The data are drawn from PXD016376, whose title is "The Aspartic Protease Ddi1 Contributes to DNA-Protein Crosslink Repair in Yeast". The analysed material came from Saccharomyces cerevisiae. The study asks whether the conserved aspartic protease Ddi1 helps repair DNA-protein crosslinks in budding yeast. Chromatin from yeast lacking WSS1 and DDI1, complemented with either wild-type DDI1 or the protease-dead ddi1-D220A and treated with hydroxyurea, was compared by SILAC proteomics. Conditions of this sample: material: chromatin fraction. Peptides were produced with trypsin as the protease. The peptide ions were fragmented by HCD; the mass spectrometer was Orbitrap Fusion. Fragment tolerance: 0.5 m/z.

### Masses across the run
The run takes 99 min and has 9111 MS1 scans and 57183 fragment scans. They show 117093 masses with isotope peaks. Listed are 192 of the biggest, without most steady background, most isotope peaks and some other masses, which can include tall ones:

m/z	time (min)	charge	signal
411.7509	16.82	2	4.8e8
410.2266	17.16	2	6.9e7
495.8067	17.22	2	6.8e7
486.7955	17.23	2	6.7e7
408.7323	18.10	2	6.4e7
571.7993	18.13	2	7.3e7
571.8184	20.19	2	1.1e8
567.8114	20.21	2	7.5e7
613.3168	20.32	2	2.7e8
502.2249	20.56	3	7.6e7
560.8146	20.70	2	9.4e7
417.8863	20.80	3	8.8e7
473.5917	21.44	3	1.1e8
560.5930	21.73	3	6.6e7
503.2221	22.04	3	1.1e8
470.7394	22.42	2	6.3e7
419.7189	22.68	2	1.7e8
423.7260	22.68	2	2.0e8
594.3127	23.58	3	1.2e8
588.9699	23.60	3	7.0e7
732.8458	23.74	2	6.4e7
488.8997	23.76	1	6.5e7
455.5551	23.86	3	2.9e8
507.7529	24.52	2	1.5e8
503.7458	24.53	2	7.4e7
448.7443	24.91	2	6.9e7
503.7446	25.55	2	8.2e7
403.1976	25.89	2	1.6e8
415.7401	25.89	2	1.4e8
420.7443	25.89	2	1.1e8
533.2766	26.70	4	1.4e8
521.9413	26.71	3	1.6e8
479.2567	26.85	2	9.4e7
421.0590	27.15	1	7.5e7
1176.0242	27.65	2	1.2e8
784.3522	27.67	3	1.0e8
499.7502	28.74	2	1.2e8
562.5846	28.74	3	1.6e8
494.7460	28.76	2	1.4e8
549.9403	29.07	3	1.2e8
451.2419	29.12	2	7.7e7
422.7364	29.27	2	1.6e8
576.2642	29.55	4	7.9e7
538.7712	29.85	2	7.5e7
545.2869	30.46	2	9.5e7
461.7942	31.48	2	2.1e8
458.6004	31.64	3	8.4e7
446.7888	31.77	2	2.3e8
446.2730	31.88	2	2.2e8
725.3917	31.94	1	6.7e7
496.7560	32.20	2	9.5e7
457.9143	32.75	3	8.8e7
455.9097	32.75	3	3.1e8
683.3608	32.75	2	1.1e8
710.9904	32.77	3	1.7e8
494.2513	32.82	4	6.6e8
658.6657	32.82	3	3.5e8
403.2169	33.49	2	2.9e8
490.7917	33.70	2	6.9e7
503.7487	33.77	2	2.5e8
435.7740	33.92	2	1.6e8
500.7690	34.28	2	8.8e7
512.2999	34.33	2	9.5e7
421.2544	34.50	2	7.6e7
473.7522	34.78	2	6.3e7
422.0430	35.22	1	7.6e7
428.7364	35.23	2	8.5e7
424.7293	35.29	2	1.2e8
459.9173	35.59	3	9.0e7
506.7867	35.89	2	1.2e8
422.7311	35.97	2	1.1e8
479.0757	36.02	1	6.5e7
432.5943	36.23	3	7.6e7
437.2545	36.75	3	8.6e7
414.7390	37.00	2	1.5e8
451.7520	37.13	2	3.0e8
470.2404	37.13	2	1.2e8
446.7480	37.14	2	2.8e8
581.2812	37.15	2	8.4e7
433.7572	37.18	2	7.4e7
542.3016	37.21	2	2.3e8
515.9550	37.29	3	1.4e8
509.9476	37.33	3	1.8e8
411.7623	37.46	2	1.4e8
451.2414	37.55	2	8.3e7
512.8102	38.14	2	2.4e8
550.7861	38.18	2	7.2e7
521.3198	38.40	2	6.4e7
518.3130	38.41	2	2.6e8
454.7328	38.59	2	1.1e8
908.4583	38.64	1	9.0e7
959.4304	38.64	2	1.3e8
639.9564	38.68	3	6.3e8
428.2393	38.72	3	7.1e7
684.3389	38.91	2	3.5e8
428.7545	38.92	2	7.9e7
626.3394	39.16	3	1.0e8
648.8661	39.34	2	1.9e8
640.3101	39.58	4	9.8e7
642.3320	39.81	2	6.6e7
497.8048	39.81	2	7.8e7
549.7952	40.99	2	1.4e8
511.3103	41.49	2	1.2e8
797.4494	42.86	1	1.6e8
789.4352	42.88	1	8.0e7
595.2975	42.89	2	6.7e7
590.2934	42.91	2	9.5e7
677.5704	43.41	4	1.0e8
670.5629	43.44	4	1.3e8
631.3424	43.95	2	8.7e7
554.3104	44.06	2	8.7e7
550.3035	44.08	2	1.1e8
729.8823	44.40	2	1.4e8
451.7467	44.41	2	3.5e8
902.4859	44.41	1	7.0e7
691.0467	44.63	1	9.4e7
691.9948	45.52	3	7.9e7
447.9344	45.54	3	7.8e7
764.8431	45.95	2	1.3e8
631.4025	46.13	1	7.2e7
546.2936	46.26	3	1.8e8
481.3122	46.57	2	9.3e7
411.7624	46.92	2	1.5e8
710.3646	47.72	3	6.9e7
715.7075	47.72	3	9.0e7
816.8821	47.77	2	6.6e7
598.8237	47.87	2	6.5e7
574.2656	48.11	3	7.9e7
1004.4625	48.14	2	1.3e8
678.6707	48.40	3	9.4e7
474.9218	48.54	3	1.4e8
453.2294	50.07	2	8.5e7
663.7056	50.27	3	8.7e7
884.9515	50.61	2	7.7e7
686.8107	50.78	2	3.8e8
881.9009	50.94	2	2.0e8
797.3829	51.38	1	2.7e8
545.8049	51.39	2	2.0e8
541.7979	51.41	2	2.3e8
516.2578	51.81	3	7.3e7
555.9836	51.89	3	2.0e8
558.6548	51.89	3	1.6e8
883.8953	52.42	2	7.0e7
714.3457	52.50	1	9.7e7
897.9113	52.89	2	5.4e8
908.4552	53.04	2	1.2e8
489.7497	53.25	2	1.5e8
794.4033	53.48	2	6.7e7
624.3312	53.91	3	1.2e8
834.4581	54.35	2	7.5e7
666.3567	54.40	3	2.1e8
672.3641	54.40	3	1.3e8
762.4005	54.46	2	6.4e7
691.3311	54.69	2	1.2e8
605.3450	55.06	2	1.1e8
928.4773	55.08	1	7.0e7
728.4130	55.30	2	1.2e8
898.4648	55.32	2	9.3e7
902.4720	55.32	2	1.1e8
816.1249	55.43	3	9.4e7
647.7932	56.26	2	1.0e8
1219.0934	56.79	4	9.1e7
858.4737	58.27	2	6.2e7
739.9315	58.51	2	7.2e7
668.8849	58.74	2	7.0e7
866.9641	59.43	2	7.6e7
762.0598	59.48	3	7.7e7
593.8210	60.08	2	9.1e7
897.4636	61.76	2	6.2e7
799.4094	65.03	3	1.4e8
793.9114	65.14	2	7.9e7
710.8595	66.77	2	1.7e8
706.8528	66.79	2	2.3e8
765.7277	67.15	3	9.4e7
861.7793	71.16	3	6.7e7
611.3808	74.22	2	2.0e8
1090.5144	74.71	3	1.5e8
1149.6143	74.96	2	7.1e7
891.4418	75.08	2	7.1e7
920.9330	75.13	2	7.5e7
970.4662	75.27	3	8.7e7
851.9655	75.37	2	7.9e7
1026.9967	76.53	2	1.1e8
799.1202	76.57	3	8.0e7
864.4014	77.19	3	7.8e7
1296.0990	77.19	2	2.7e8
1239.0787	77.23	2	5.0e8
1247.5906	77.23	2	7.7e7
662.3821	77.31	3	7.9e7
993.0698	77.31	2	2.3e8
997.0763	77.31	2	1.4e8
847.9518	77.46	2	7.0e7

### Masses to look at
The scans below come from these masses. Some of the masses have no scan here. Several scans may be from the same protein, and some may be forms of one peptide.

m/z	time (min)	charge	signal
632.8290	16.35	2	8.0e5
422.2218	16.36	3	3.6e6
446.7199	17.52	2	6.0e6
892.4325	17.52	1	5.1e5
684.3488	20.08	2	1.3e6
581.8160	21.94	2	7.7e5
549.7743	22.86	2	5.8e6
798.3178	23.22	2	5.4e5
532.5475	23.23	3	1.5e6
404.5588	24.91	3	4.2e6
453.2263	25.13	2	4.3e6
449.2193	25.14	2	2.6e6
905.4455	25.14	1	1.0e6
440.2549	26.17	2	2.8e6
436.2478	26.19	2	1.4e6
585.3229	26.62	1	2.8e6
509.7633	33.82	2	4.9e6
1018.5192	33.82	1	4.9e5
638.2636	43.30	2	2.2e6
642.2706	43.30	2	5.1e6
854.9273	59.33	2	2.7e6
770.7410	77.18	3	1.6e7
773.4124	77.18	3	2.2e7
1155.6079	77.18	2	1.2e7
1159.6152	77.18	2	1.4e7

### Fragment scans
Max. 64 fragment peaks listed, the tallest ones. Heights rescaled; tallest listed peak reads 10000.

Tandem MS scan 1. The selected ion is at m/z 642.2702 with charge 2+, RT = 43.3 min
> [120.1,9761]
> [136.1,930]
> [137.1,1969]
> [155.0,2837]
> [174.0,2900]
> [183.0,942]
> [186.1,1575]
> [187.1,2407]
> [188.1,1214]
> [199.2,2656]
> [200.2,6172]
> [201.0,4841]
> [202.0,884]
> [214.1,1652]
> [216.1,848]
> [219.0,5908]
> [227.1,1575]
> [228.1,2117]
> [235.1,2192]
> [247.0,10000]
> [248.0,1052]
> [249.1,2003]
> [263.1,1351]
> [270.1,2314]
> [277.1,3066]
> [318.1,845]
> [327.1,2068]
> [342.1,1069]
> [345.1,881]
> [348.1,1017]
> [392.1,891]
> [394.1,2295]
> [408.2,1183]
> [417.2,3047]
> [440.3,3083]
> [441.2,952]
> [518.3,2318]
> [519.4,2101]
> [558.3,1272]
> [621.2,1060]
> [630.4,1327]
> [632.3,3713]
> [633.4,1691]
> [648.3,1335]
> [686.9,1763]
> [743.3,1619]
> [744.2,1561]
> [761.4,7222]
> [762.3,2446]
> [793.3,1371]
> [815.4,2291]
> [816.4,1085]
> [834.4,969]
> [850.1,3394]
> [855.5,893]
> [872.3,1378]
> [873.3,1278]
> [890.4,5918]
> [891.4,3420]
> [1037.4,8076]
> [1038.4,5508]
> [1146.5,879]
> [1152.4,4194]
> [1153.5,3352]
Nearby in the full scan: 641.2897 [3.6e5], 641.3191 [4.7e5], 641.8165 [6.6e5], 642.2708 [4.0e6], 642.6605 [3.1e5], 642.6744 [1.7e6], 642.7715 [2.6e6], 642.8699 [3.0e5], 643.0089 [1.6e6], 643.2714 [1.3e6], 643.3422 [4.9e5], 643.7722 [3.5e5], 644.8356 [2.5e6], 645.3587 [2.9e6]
Labelled peaks: 120.1 -> imm. F, 137.1 -> y(1)-H2O, 155.0 -> y(1), 219.0 -> a(2), 247.0 -> b(2), 270.1 -> y(2), 394.1 -> b(3), 417.2 -> y(3), 518.3 -> y(4), 632.3 -> y(5), 743.3 -> y(6)-H2O, 761.4 -> y(6), 762.3 -> y(6) isotope, 872.3 -> y(7)-H2O, 890.4 -> y(7), 891.4 -> y(7) isotope, 1037.4 -> y(8), 1038.4 -> y(8) isotope, 1152.4 -> y(9), 1153.5 -> y(9) isotope
Leading candidate: MDFEENTFDK[Label:13C(6)15N(2)]
Confidence in the match: 99%
Close rivals: none close

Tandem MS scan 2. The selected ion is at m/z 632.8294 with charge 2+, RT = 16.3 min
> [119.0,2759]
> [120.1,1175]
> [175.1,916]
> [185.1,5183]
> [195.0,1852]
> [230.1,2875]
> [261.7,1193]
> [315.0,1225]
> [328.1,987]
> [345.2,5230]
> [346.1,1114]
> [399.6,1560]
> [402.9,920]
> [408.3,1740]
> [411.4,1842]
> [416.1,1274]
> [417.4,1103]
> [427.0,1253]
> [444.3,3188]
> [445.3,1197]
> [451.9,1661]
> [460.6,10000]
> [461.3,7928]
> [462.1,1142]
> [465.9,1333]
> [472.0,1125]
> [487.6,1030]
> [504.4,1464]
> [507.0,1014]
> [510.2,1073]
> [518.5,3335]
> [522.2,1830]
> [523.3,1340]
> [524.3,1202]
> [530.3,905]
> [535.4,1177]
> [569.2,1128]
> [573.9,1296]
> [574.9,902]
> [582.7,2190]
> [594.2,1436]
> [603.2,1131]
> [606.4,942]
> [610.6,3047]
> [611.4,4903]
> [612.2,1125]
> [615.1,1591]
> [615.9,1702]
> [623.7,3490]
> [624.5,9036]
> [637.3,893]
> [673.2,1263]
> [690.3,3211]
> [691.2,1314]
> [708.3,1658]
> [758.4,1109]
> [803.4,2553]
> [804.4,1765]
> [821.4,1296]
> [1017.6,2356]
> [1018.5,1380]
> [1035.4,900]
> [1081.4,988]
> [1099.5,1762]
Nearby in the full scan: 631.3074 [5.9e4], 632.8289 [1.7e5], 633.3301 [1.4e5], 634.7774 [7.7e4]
Labelled peaks: 185.1 -> y(1), 230.1 -> b(2), 328.1 -> b(3)-NH3, 345.2 -> b(3), 408.3 -> y(3), 411.4 -> y(7)²⁺, 416.1 -> a(4), 444.3 -> b(4), 445.3 -> b(4) isotope, 460.6 -> y(8)²⁺, 518.5 -> y(9)²⁺, 522.2 -> y(4), 623.7 -> p-H2O²⁺, 708.3 -> y(6), 803.4 -> y(7)-H2O, 821.4 -> y(7), 1035.4 -> y(9)
Leading candidate: TQDVLGENGR[Label:13C(6)15N(4)]R[Label:13C(6)15N(4)]
Confidence in the match: 99%
Close rivals: none close

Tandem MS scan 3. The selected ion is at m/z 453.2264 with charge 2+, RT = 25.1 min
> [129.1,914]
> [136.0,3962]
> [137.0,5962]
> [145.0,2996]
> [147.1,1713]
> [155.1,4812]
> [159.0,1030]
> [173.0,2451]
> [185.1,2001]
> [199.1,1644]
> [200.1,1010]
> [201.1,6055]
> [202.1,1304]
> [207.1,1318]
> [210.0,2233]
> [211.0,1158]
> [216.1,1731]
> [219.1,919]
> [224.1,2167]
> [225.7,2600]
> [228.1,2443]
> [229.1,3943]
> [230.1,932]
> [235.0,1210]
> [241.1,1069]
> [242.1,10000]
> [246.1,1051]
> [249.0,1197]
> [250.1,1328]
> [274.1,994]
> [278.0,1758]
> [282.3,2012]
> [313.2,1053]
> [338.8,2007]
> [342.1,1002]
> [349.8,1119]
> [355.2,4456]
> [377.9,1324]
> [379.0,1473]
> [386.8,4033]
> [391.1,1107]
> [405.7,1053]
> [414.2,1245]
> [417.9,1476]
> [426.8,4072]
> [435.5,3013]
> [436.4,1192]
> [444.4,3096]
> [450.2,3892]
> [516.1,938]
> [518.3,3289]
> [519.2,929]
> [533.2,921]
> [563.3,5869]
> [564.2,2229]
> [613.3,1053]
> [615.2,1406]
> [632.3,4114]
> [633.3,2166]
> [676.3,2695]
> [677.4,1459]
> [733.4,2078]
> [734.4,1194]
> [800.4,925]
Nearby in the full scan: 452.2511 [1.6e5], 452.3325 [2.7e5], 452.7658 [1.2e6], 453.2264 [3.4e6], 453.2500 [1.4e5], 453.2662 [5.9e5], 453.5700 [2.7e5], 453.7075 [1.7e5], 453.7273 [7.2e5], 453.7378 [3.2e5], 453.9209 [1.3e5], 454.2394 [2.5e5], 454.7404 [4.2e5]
Labelled peaks: 136.0 -> imm. Y, 137.0 -> y(1)-H2O, 145.0 -> a(2), 155.1 -> y(1), 173.0 -> b(2), 224.1 -> y(2)-H2O, 242.1 -> y(2), 246.1 -> a(3), 274.1 -> b(3), 355.2 -> y(3), 444.4 -> p-H2O²⁺, 518.3 -> y(4), 519.2 -> y(4) isotope, 533.2 -> b(5)-H2O, 632.3 -> y(5), 633.3 -> y(5) isotope, 733.4 -> y(6), 734.4 -> y(6) isotope
Leading candidate: DGTNYLSK[Label:13C(6)15N(2)]
Confidence in the match: 99%
Close rivals: none close

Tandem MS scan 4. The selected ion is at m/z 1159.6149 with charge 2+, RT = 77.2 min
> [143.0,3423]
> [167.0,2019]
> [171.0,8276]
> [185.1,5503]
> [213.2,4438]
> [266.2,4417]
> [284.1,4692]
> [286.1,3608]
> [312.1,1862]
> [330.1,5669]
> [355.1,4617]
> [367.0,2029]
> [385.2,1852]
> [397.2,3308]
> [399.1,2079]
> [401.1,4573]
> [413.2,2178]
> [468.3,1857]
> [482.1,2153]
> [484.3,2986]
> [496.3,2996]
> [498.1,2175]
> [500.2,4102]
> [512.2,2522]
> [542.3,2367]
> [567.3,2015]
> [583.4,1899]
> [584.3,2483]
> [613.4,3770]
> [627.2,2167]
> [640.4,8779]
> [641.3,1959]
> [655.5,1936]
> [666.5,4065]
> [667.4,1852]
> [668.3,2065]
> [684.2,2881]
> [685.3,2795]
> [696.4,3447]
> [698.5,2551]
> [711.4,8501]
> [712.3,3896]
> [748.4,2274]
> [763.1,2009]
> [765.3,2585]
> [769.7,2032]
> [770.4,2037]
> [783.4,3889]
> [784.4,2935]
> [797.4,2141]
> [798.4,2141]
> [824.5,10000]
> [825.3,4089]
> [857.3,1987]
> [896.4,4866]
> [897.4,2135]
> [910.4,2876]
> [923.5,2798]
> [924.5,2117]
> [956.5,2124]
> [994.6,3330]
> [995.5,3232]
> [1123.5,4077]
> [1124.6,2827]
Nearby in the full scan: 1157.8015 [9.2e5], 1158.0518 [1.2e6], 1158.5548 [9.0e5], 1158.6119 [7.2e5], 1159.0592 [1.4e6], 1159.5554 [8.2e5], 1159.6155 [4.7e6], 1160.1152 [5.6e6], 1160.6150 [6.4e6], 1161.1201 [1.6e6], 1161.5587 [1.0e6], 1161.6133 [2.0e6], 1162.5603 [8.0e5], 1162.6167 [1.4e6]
Labelled peaks: 143.0 -> a(2), 171.0 -> b(2), 284.1 -> y(2), 355.1 -> y(3), 385.2 -> b(4), 482.1 -> b(5)-H2O, 484.3 -> y(4), 500.2 -> b(5), 583.4 -> y(5), 640.4 -> y(6), 641.3 -> y(6) isotope, 684.2 -> b(7), 711.4 -> y(7), 712.3 -> y(7) isotope, 765.3 -> b(8)-H2O, 783.4 -> b(8), 824.5 -> y(8), 825.3 -> y(8) isotope, 896.4 -> b(9), 897.4 -> b(9) isotope, 923.5 -> y(9), 924.5 -> y(9) isotope, 994.6 -> y(10), 1123.5 -> y(11), 1124.6 -> y(11) isotope
Leading candidate: VAVDDPSVLAEVEAVLAGVEAEK[Label:13C(6)15N(2)]
Confidence in the match: 99%
Close rivals: none close

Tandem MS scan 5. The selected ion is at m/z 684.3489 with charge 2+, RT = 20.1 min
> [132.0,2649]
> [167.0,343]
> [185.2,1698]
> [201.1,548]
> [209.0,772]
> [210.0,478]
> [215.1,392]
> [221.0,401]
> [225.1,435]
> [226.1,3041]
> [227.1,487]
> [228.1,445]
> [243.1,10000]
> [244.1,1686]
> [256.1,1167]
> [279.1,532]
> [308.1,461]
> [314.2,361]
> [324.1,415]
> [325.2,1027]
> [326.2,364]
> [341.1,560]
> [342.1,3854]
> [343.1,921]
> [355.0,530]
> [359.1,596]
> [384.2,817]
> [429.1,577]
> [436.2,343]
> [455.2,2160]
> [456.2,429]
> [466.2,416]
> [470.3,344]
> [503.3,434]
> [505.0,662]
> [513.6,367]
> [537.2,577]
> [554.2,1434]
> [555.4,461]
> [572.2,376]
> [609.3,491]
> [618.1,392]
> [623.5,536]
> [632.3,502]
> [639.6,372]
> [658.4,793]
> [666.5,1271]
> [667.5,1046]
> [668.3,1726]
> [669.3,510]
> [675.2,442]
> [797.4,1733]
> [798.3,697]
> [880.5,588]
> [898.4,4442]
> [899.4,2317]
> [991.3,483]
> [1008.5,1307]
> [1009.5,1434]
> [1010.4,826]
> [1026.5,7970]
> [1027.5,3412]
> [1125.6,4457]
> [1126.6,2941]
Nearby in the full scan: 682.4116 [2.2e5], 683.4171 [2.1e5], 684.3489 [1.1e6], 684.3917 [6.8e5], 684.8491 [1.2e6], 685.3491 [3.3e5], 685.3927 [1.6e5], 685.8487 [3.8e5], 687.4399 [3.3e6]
Labelled peaks: 167.0 -> y(1)-H2O, 185.2 -> y(1), 215.1 -> a(2), 225.1 -> b(2)-H2O, 226.1 -> b(2)-NH3, 243.1 -> b(2), 256.1 -> y(2), 314.2 -> a(3), 324.1 -> b(3)-H2O, 325.2 -> b(3)-NH3, 342.1 -> b(3), 384.2 -> y(3), 455.2 -> y(4), 456.2 -> y(4) isotope, 470.3 -> b(4), 537.2 -> y(5)-NH3, 554.2 -> b(5)-NH3 or y(5), 668.3 -> y(6), 669.3 -> y(6) isotope, 797.4 -> y(7), 798.3 -> y(7) isotope, 880.5 -> y(8)-H2O, 898.4 -> y(8), 899.4 -> y(8) isotope, 1008.5 -> y(9)-H2O, 1009.5 -> y(9)-NH3, 1010.4 -> y(9)-NH3 isotope, 1026.5 -> y(9), 1027.5 -> y(9) isotope, 1125.6 -> y(10), 1126.6 -> y(10) isotope
Leading candidate: NQVQTENVAQAR[Label:13C(6)15N(4)]
Confidence in the match: 99%
Close rivals: none close

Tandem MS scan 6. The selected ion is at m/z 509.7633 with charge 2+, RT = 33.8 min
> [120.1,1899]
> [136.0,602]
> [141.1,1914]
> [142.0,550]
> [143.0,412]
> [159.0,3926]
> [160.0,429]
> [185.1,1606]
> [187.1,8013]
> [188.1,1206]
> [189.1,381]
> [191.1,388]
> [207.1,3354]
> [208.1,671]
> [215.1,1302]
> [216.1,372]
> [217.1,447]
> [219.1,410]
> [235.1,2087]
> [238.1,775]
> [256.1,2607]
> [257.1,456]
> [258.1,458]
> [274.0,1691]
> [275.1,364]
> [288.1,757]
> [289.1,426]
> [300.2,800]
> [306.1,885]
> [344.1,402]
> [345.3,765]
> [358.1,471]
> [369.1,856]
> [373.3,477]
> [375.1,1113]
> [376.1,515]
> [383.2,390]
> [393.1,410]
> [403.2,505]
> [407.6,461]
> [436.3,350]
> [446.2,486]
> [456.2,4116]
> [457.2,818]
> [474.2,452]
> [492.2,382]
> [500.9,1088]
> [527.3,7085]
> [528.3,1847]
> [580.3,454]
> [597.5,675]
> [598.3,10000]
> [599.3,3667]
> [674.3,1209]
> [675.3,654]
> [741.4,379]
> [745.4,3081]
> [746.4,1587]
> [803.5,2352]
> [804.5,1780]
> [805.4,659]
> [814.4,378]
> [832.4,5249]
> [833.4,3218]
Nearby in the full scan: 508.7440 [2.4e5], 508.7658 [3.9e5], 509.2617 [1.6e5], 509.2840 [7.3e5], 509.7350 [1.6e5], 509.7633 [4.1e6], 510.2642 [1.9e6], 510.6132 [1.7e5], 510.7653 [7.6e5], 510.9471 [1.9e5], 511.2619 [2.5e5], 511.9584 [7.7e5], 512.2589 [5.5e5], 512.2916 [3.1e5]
Labelled peaks: 120.1 -> imm. F, 159.0 -> a(2), 185.1 -> y(1), 187.1 -> b(2), 238.1 -> y(2)-H2O, 256.1 -> y(2) or b(3)-H2O, 274.0 -> b(3), 369.1 -> y(3), 393.1 -> a(4), 403.2 -> b(4)-H2O, 456.2 -> y(4), 457.2 -> y(4) isotope, 474.2 -> b(5)-H2O, 492.2 -> b(5), 500.9 -> p-H2O²⁺, 527.3 -> y(5), 528.3 -> y(5) isotope, 580.3 -> y(6)-H2O, 598.3 -> y(6), 599.3 -> y(6) isotope, 745.4 -> y(7), 746.4 -> y(7) isotope, 814.4 -> y(8)-H2O, 832.4 -> y(8), 833.4 -> y(8) isotope
Leading candidate: GESFAASIAR[Label:13C(6)15N(4)]
Confidence in the match: 99%
Close rivals: none close

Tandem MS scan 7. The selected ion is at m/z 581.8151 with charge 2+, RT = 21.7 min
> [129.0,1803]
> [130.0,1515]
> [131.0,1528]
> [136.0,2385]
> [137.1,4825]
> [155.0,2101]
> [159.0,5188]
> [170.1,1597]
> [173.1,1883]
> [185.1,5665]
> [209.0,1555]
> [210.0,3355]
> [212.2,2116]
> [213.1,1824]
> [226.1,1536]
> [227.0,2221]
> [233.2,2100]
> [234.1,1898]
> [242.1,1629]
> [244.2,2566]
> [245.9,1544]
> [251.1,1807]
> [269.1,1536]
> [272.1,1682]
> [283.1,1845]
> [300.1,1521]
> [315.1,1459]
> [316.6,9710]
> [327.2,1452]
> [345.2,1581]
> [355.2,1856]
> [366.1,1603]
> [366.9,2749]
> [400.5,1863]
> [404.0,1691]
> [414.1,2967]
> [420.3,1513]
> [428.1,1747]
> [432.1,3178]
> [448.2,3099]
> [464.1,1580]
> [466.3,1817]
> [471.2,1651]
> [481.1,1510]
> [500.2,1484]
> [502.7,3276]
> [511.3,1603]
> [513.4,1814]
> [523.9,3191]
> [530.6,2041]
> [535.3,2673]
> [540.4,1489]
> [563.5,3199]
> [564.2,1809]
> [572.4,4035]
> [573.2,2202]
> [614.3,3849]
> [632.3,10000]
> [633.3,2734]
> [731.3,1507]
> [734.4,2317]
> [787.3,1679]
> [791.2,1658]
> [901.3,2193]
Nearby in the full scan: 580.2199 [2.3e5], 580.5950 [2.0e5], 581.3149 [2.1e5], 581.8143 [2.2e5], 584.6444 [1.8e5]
Labelled peaks: 131.0 -> a(2), 185.1 -> y(1), 245.9 -> b(3), 316.6 -> y(5)²⁺, 414.1 -> b(4)-H2O, 432.1 -> b(4), 502.7 -> y(8)²⁺, 535.3 -> y(4), 572.4 -> p-H2O²⁺, 632.3 -> y(5), 633.3 -> y(5) isotope, 731.3 -> y(6)
Leading candidate: SASWVPPSR[Label:13C(6)15N(4)]R[Label:13C(6)15N(4)]
Confidence in the match: 98%
Close rivals: none close

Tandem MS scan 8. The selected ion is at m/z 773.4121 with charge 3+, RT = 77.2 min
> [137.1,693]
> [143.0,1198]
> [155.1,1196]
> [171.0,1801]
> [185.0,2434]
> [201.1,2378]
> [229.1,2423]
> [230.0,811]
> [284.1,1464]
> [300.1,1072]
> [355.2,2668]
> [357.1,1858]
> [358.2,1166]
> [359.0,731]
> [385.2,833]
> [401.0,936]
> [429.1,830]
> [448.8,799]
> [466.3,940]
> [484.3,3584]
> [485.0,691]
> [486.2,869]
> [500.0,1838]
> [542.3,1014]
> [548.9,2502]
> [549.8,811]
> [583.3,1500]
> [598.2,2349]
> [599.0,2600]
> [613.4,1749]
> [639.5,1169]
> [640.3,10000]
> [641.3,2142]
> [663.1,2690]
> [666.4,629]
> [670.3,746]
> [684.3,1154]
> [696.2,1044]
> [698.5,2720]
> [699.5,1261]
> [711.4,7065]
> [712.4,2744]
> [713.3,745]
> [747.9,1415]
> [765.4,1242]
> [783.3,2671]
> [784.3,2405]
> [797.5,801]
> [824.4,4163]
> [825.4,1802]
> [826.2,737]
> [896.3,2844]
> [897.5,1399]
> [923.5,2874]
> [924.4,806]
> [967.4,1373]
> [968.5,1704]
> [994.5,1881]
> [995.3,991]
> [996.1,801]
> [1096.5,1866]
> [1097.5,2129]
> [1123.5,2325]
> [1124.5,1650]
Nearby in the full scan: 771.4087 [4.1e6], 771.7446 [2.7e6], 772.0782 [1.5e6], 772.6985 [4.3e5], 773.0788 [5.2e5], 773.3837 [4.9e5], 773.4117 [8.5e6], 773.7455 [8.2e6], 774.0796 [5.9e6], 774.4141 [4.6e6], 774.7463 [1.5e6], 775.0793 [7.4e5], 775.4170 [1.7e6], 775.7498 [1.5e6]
The same neutral mass as scan 4, in a different charge state and at about the same time. The peaks in common include that scan's y(4), y(5), y(6), y(7), y(8), y(9), y(10) and y(11).
Labelled peaks: 137.1 -> y(1)-H2O, 143.0 -> a(2) or y(2)²⁺, 155.1 -> y(1), 171.0 -> b(2), 284.1 -> y(2), 355.2 -> y(3), 385.2 -> b(4), 448.8 -> b(9)²⁺, 484.3 -> y(4), 548.9 -> b(11)²⁺, 583.3 -> y(5), 640.3 -> y(6), 641.3 -> y(6) isotope, 663.1 -> b(13)²⁺, 666.4 -> b(7)-H2O, 684.3 -> b(7), 698.5 -> b(14)²⁺, 711.4 -> y(7), 712.4 -> y(7) isotope, 747.9 -> b(15)²⁺, 765.4 -> b(8)-H2O, 783.3 -> b(8), 824.4 -> y(8), 825.4 -> y(8) isotope, 896.3 -> b(9), 897.5 -> b(9) isotope, 923.5 -> y(9), 924.4 -> y(9) isotope, 967.4 -> b(10) or y(19)²⁺, 994.5 -> y(10), 1096.5 -> b(11), 1123.5 -> y(11), 1124.5 -> y(11) isotope
Leading candidate: VAVDDPSVLAEVEAVLAGVEAEK[Label:13C(6)15N(2)]
Confidence in the match: 99%
Close rivals: none close

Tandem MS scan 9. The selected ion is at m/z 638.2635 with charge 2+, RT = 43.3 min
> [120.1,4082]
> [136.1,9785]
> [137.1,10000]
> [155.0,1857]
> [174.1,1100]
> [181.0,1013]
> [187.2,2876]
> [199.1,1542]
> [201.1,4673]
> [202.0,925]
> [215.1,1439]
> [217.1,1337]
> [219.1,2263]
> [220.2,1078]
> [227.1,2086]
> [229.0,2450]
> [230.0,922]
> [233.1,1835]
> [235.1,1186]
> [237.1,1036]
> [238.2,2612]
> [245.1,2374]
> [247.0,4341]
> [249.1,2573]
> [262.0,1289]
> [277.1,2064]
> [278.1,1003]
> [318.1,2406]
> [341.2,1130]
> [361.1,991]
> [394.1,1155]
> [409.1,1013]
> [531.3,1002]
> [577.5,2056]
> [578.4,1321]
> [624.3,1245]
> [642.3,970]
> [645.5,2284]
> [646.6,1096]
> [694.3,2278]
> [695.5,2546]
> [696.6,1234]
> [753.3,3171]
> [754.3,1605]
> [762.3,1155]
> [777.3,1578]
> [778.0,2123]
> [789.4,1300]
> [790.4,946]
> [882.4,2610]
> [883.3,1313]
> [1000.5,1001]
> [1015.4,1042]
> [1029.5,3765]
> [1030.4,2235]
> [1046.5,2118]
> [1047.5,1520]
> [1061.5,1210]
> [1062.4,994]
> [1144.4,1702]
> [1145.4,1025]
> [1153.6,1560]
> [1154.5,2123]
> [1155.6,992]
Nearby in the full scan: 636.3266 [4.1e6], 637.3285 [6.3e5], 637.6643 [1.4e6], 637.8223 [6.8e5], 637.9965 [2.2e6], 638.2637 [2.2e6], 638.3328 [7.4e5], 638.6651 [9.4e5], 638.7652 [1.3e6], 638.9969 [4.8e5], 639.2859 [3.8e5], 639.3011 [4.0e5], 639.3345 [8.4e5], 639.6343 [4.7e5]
Against scan 1, this peptide measures about 8.01 Da lighter. Recurring here: scan 1's b(2) and b(3). Shifted by that mass: scan 1's y(2) to 262.0, y(3) to 409.1, y(5) to 624.3, y(6) to 753.3, y(7) to 882.4.
Labelled peaks: 120.1 -> imm. F, 219.1 -> a(2), 229.0 -> b(2)-H2O, 245.1 -> y(2)-NH3, 247.0 -> b(2), 262.0 -> y(2), 394.1 -> b(3), 409.1 -> y(3), 624.3 -> y(5), 753.3 -> y(6), 754.3 -> y(6) isotope, 882.4 -> y(7), 883.3 -> y(7) isotope, 1029.5 -> y(8), 1030.4 -> y(8) isotope, 1144.4 -> y(9), 1145.4 -> y(9) isotope
Leading candidate: MDFEENTFDK
Confidence in the match: 99%
Close rivals: none close

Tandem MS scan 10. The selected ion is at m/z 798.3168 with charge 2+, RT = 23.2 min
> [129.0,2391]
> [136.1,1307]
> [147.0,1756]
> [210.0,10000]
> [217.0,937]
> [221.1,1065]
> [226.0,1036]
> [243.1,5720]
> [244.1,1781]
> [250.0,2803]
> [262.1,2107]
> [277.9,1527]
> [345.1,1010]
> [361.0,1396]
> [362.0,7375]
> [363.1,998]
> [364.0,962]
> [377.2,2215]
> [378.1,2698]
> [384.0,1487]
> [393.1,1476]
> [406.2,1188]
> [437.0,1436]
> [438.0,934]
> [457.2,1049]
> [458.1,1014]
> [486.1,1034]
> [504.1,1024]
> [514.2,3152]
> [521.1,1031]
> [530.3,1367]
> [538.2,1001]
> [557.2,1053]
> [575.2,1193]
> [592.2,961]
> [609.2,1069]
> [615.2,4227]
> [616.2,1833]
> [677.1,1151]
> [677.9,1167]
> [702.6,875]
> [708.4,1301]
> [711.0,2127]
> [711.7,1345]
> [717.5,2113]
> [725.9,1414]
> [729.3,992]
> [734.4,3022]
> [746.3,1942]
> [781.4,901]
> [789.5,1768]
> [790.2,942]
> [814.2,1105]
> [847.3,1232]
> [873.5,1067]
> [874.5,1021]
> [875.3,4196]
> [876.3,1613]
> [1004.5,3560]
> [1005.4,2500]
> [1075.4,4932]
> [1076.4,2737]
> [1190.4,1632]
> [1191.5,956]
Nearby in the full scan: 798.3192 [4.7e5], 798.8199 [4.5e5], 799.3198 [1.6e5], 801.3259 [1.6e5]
Labelled peaks: 129.0 -> b(2), 136.1 -> imm. Y, 147.0 -> y(1), 226.0 -> b(3)-NH3, 243.1 -> b(3), 262.1 -> y(2), 377.2 -> y(3), 378.1 -> a(4), 406.2 -> b(4), 504.1 -> b(5)-NH3, 514.2 -> y(4), 521.1 -> b(5), 538.2 -> y(9)²⁺, 575.2 -> b(6)-NH3, 592.2 -> b(6), 615.2 -> y(5), 616.2 -> y(5) isotope, 734.4 -> y(12)²⁺, 746.3 -> y(6), 789.5 -> p-H2O²⁺, 875.3 -> y(7), 876.3 -> y(7) isotope, 1004.5 -> y(8), 1005.4 -> y(8) isotope, 1075.4 -> y(9), 1076.4 -> y(9) isotope, 1190.4 -> y(10), 1191.5 -> y(10) isotope
Leading candidate: GANYDAEEMTHDDK
Confidence in the match: 99%
Close rivals: none close

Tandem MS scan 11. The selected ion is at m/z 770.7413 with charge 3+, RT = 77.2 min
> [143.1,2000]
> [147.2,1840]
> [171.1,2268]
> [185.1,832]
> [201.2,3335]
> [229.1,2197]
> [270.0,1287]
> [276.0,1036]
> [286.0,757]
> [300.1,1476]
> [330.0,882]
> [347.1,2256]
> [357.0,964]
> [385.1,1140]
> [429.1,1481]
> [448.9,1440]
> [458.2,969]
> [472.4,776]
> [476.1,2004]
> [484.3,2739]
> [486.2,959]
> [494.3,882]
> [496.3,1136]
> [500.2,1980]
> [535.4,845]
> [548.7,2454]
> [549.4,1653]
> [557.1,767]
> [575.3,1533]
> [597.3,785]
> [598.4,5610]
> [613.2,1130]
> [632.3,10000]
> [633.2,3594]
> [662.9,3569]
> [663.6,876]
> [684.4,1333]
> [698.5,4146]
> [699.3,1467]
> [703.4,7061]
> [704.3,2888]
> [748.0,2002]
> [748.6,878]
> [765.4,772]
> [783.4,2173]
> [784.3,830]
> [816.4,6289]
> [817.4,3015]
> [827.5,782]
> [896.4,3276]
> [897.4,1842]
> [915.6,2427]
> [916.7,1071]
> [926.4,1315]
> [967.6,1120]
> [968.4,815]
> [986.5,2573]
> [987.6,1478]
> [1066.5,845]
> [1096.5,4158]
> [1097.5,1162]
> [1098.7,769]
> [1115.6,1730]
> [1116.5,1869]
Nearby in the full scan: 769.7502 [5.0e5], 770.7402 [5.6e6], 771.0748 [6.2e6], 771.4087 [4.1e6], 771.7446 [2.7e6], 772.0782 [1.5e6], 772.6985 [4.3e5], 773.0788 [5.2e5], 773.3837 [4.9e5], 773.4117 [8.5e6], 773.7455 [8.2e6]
Relative to scan 8, this peptide measures about 8.01 Da lighter. The peaks in common include that scan's b(7), b(8), b(9), b(11), b(11)²⁺, b(13)²⁺, b(14)²⁺ and b(15)²⁺. Shifted by that mass: scan 8's y(1) to 147.2, y(2) to 276.0, y(3) to 347.1, y(4) to 476.1, y(5) to 575.3.
Labelled peaks: 143.1 -> a(2), 147.2 -> y(1), 171.1 -> b(2), 270.0 -> b(3), 276.0 -> y(2), 347.1 -> y(3), 385.1 -> b(4), 458.2 -> y(4)-H2O or y(9)²⁺, 476.1 -> y(4), 500.2 -> b(5), 548.7 -> b(11)²⁺, 575.3 -> y(5), 597.3 -> b(6), 598.4 -> b(12)²⁺, 632.3 -> y(6), 633.2 -> y(6) isotope, 662.9 -> b(13)²⁺, 684.4 -> b(7), 698.5 -> b(14)²⁺, 703.4 -> y(7), 704.3 -> y(7) isotope, 748.0 -> b(15)²⁺, 765.4 -> b(8)-H2O, 783.4 -> b(8), 784.3 -> b(8) isotope, 816.4 -> y(8), 817.4 -> y(8) isotope, 896.4 -> b(9), 915.6 -> y(9), 916.7 -> y(9) isotope, 967.6 -> b(10), 968.4 -> b(10) isotope, 986.5 -> y(10), 987.6 -> y(10) isotope, 1096.5 -> b(11), 1097.5 -> b(11) isotope, 1115.6 -> y(11)
Leading candidate: VAVDDPSVLAEVEAVLAGVEAEK
Confidence in the match: 99%
Close rivals: none close

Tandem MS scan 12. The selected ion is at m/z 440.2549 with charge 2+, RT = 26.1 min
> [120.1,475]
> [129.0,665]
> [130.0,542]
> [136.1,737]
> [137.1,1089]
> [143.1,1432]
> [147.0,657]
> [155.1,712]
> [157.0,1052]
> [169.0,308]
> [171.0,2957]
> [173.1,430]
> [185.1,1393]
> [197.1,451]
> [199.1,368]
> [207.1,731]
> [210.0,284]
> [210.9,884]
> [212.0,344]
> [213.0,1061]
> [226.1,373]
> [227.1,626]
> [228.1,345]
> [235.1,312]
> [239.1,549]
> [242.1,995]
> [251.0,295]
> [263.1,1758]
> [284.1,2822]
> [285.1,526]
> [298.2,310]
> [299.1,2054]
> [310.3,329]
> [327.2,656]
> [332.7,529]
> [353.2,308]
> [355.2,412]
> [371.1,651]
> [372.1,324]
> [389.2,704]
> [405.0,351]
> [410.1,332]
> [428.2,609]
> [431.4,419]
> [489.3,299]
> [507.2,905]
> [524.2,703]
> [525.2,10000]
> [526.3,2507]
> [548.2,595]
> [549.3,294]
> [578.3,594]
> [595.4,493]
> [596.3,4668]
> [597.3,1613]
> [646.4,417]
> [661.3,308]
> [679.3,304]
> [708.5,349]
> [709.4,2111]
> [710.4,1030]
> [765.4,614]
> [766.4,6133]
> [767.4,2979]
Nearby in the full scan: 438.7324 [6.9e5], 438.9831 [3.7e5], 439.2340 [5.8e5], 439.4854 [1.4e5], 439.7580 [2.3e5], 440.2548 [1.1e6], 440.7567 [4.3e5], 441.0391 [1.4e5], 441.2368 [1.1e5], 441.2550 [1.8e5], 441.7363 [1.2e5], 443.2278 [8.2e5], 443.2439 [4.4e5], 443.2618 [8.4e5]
Labelled peaks: 137.1 -> y(1)-H2O, 143.1 -> a(2), 155.1 -> y(1), 171.0 -> b(2), 242.1 -> y(2), 263.1 -> y(5)²⁺, 284.1 -> b(3), 299.1 -> y(3), 327.2 -> a(4), 355.2 -> b(4), 410.1 -> y(4)-H2O, 428.2 -> y(4), 507.2 -> y(5)-H2O, 525.2 -> y(5), 526.3 -> y(5) isotope, 578.3 -> y(6)-H2O, 596.3 -> y(6), 597.3 -> y(6) isotope, 709.4 -> y(7), 710.4 -> y(7) isotope, 766.4 -> y(8), 767.4 -> y(8) isotope
Leading candidate: LGLAPEGSK[Label:13C(6)15N(2)]
Confidence in the match: 99%
Close rivals: none close

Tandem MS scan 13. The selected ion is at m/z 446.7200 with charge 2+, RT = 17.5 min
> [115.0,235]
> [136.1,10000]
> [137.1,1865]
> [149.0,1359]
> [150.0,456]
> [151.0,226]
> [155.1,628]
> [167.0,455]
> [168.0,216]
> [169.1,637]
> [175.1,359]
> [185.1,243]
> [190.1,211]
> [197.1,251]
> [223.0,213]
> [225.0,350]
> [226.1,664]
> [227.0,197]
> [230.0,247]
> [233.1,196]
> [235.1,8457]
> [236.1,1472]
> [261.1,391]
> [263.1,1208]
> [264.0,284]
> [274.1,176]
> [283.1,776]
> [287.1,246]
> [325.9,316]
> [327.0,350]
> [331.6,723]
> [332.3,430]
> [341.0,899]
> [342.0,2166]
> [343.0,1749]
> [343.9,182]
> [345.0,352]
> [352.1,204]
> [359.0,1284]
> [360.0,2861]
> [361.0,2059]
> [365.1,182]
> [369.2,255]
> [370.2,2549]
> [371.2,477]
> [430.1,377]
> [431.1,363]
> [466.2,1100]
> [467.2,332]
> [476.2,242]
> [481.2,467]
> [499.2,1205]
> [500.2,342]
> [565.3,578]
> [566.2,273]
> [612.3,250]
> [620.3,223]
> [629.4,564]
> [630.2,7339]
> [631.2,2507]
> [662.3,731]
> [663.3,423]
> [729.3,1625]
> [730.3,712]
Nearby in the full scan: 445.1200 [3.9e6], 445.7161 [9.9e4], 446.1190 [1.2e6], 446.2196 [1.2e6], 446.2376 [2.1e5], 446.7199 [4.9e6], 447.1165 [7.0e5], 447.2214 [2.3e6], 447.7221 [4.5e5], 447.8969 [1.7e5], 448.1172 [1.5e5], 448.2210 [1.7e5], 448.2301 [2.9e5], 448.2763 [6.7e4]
Labelled peaks: 155.1 -> y(1), 226.1 -> y(2), 235.1 -> a(2), 263.1 -> b(2), 283.1 -> y(3), 352.1 -> y(4)-H2O, 370.2 -> y(4), 371.2 -> y(4) isotope, 481.2 -> y(5)-H2O, 499.2 -> y(5), 500.2 -> y(5) isotope, 612.3 -> y(6)-H2O, 630.2 -> y(6), 631.2 -> y(6) isotope, 729.3 -> y(7), 730.3 -> y(7) isotope
Leading candidate: YVMESGAK[Label:13C(6)15N(2)]
Confidence in the match: 99%
Close rivals: none close

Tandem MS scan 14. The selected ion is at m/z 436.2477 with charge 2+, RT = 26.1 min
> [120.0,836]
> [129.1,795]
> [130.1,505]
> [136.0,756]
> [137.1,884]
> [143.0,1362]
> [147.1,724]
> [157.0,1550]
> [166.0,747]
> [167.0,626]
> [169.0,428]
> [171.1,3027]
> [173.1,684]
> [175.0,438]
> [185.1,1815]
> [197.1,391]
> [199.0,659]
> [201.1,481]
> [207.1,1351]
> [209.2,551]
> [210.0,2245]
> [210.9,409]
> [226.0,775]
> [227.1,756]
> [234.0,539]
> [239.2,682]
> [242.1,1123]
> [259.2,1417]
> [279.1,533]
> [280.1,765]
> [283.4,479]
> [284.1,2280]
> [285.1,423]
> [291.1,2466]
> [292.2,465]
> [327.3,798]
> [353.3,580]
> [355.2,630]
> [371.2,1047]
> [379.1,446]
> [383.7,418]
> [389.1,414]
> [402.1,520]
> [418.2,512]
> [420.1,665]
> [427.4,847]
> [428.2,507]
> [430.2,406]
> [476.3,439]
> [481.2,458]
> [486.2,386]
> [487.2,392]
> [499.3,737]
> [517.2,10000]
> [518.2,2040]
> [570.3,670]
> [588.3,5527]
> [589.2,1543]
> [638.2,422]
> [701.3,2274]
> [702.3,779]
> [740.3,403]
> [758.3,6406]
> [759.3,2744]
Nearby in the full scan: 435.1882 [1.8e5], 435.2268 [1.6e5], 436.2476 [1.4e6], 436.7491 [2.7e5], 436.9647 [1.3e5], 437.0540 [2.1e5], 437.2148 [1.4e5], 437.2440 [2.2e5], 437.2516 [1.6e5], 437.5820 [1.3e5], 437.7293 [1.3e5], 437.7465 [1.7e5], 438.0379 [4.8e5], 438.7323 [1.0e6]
Against scan 12, the neutral mass is about 8.01 Da lighter. The peaks in common include scan 12's b(2), b(3) and b(4). Shifted by that mass: scan 12's y(1) to 147.1, y(2) to 234.0, y(3) to 291.1, y(4) to 420.1, y(5) to 517.2.
Labelled peaks: 129.1 -> y(1)-H2O, 143.0 -> a(2), 147.1 -> y(1), 171.1 -> b(2), 234.0 -> y(2), 259.2 -> y(5)²⁺, 284.1 -> b(3), 291.1 -> y(3), 355.2 -> b(4), 402.1 -> y(4)-H2O, 420.1 -> y(4), 427.4 -> p-H2O²⁺, 499.3 -> y(5)-H2O, 517.2 -> y(5), 518.2 -> y(5) isotope, 570.3 -> y(6)-H2O, 588.3 -> y(6), 589.2 -> y(6) isotope, 638.2 -> b(7), 701.3 -> y(7), 702.3 -> y(7) isotope, 740.3 -> y(8)-H2O, 758.3 -> y(8), 759.3 -> y(8) isotope
Leading candidate: LGLAPEGSK
Confidence in the match: 99%
Close rivals: none close

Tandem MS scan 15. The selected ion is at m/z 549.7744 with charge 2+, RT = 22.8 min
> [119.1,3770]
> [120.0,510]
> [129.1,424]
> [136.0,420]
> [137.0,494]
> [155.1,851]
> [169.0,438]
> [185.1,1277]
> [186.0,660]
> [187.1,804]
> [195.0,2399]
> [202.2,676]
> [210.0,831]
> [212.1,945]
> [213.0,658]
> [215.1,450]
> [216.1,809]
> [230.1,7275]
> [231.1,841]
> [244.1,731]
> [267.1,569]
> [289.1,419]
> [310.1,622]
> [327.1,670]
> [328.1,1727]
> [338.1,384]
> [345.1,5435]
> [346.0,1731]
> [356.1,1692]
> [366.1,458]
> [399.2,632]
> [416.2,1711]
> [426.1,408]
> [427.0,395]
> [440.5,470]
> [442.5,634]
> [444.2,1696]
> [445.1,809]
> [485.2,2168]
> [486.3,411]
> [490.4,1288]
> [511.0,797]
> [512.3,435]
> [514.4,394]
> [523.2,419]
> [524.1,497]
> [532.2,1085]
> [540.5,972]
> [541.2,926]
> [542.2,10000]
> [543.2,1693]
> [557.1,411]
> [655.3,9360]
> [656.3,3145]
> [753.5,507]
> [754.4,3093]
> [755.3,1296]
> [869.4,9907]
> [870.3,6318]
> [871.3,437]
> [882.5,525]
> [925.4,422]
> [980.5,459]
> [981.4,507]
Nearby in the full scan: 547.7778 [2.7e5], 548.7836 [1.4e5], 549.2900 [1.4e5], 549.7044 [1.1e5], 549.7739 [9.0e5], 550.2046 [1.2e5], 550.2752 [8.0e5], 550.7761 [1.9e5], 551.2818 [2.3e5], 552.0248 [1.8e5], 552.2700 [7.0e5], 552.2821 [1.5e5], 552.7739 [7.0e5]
Compared with scan 2, the neutral mass is about 166.11 Da lighter. Shared peaks include that scan's b(2), b(3), b(4) and y(1). Moved by the same mass: scan 2's y(4) to 356.1 (y(3) here), y(6) to 542.2 (y(5) here), y(7) to 655.3 (y(6) here), y(9) to 869.4 (y(8) here).
Labelled peaks: 185.1 -> y(1), 202.2 -> a(2), 212.1 -> b(2)-H2O, 230.1 -> b(2), 327.1 -> b(3)-H2O, 328.1 -> b(3)-NH3, 338.1 -> y(3)-H2O, 345.1 -> b(3), 356.1 -> y(3), 416.2 -> a(4), 426.1 -> b(4)-H2O, 444.2 -> b(4), 485.2 -> y(4), 486.3 -> y(4) isotope, 490.4 -> y(9)-H2O²⁺, 540.5 -> p-H2O²⁺, 542.2 -> y(5), 543.2 -> y(5) isotope, 655.3 -> y(6), 656.3 -> y(6) isotope, 754.4 -> y(7), 755.3 -> y(7) isotope, 869.4 -> y(8), 870.3 -> y(8) isotope, 980.5 -> y(9)-NH3
Leading candidate: TQDVLGENGR[Label:13C(6)15N(4)]
Confidence in the match: 99%
Close rivals: none close

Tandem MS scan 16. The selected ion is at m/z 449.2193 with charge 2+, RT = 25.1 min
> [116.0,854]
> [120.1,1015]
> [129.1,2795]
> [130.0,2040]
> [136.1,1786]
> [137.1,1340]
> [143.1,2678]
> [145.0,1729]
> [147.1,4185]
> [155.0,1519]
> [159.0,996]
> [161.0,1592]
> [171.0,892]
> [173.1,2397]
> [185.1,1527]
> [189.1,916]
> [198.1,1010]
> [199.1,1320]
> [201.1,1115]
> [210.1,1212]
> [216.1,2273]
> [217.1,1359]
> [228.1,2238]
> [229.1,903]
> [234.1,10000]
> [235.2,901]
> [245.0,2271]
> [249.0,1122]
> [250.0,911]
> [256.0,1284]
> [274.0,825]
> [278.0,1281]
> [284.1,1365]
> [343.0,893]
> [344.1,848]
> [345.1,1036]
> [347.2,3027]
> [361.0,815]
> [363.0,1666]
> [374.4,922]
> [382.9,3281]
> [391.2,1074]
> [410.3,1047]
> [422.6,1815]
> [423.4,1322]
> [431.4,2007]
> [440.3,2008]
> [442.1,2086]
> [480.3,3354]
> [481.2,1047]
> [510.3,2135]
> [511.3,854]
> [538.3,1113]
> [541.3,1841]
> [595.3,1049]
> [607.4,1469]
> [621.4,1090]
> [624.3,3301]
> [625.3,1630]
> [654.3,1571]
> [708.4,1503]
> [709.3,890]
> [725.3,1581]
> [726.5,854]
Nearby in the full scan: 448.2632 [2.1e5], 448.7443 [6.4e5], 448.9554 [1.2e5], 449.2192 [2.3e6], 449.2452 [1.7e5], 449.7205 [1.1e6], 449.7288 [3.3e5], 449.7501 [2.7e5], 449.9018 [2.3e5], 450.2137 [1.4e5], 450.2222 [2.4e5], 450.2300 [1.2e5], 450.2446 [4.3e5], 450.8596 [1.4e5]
Compared with scan 3, this peptide measures about 8.01 Da lighter. The peaks in common include scan 3's b(2) and b(3). Shifted by that mass: that scan's y(1) to 147.1, y(2) to 234.1, y(3) to 347.2, y(4) to 510.3, y(5) to 624.3.
Labelled peaks: 129.1 -> y(1)-H2O, 136.1 -> imm. Y, 145.0 -> a(2), 147.1 -> y(1), 155.0 -> b(2)-H2O, 173.1 -> b(2), 216.1 -> y(2)-H2O, 234.1 -> y(2), 274.0 -> b(3), 347.2 -> y(3), 382.9 -> y(7)-H2O²⁺, 440.3 -> p-H2O²⁺, 510.3 -> y(4), 511.3 -> y(4) isotope, 624.3 -> y(5), 625.3 -> y(5) isotope, 708.4 -> y(6)-NH3, 709.3 -> y(6)-NH3 isotope, 725.3 -> y(6)
Leading candidate: DGTNYLSK
Confidence in the match: 99%
Close rivals: none close

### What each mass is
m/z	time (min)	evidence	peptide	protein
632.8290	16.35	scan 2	TQDVLGENGR[Label:13C(6)15N(4)]R[Label:13C(6)15N(4)]	RPS3
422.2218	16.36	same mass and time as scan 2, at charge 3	TQDVLGENGR[Label:13C(6)15N(4)]R[Label:13C(6)15N(4)]	RPS3
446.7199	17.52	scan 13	YVMESGAK[Label:13C(6)15N(2)]	RPS3
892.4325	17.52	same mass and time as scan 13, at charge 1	YVMESGAK[Label:13C(6)15N(2)]	RPS3
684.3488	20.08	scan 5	NQVQTENVAQAR[Label:13C(6)15N(4)]	NUP57
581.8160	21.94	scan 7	SASWVPPSR[Label:13C(6)15N(4)]R[Label:13C(6)15N(4)]	HXT7 (or a close relative)
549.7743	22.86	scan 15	TQDVLGENGR[Label:13C(6)15N(4)]	RPS3
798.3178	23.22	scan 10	GANYDAEEMTHDDK	HXT7
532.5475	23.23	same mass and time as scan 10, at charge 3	GANYDAEEMTHDDK	HXT7
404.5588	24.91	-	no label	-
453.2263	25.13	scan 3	DGTNYLSK[Label:13C(6)15N(2)]	HXT7 (or a close relative)
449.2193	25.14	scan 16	DGTNYLSK	HXT7 (or a close relative)
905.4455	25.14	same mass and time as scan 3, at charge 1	DGTNYLSK[Label:13C(6)15N(2)]	HXT7 (or a close relative)
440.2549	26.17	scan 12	LGLAPEGSK[Label:13C(6)15N(2)]	ERG6
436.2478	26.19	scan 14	LGLAPEGSK	ERG6
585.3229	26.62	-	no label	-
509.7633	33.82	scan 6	GESFAASIAR[Label:13C(6)15N(4)]	ERG6
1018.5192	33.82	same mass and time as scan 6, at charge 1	GESFAASIAR[Label:13C(6)15N(4)]	ERG6
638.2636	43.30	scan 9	MDFEENTFDK	ERG6
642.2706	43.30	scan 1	MDFEENTFDK[Label:13C(6)15N(2)]	ERG6
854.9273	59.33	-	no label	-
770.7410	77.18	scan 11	VAVDDPSVLAEVEAVLAGVEAEK	HXT7 (or a close relative)
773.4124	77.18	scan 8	VAVDDPSVLAEVEAVLAGVEAEK[Label:13C(6)15N(2)]	HXT7 (or a close relative)
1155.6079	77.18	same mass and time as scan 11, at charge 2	VAVDDPSVLAEVEAVLAGVEAEK	HXT7 (or a close relative)
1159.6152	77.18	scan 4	VAVDDPSVLAEVEAVLAGVEAEK[Label:13C(6)15N(2)]	HXT7 (or a close relative)

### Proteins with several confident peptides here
- Scans 1, 6, 9, 12 and 14: 3 peptides of Sterol 24-C-methyltransferase ERG6 (ERG6, P25087). These scans cover residues 97-106, 181-190 and 327-335 of its 383 residues.
- Scans 2, 13 and 15: 3 peptides of Small ribosomal subunit protein uS3 (RPS3, P05750). These scans cover residues 55-65 and 125-132 of its 240 residues.
- Scans 3, 4, 7, 8, 10, 11 and 16: 4 peptides of High-affinity hexose transporter HXT7 (HXT7, P39004). These scans cover residues 105-112, 282-304 and 537-560 of its 570 residues. 3 of the peptides could also come from a close relative.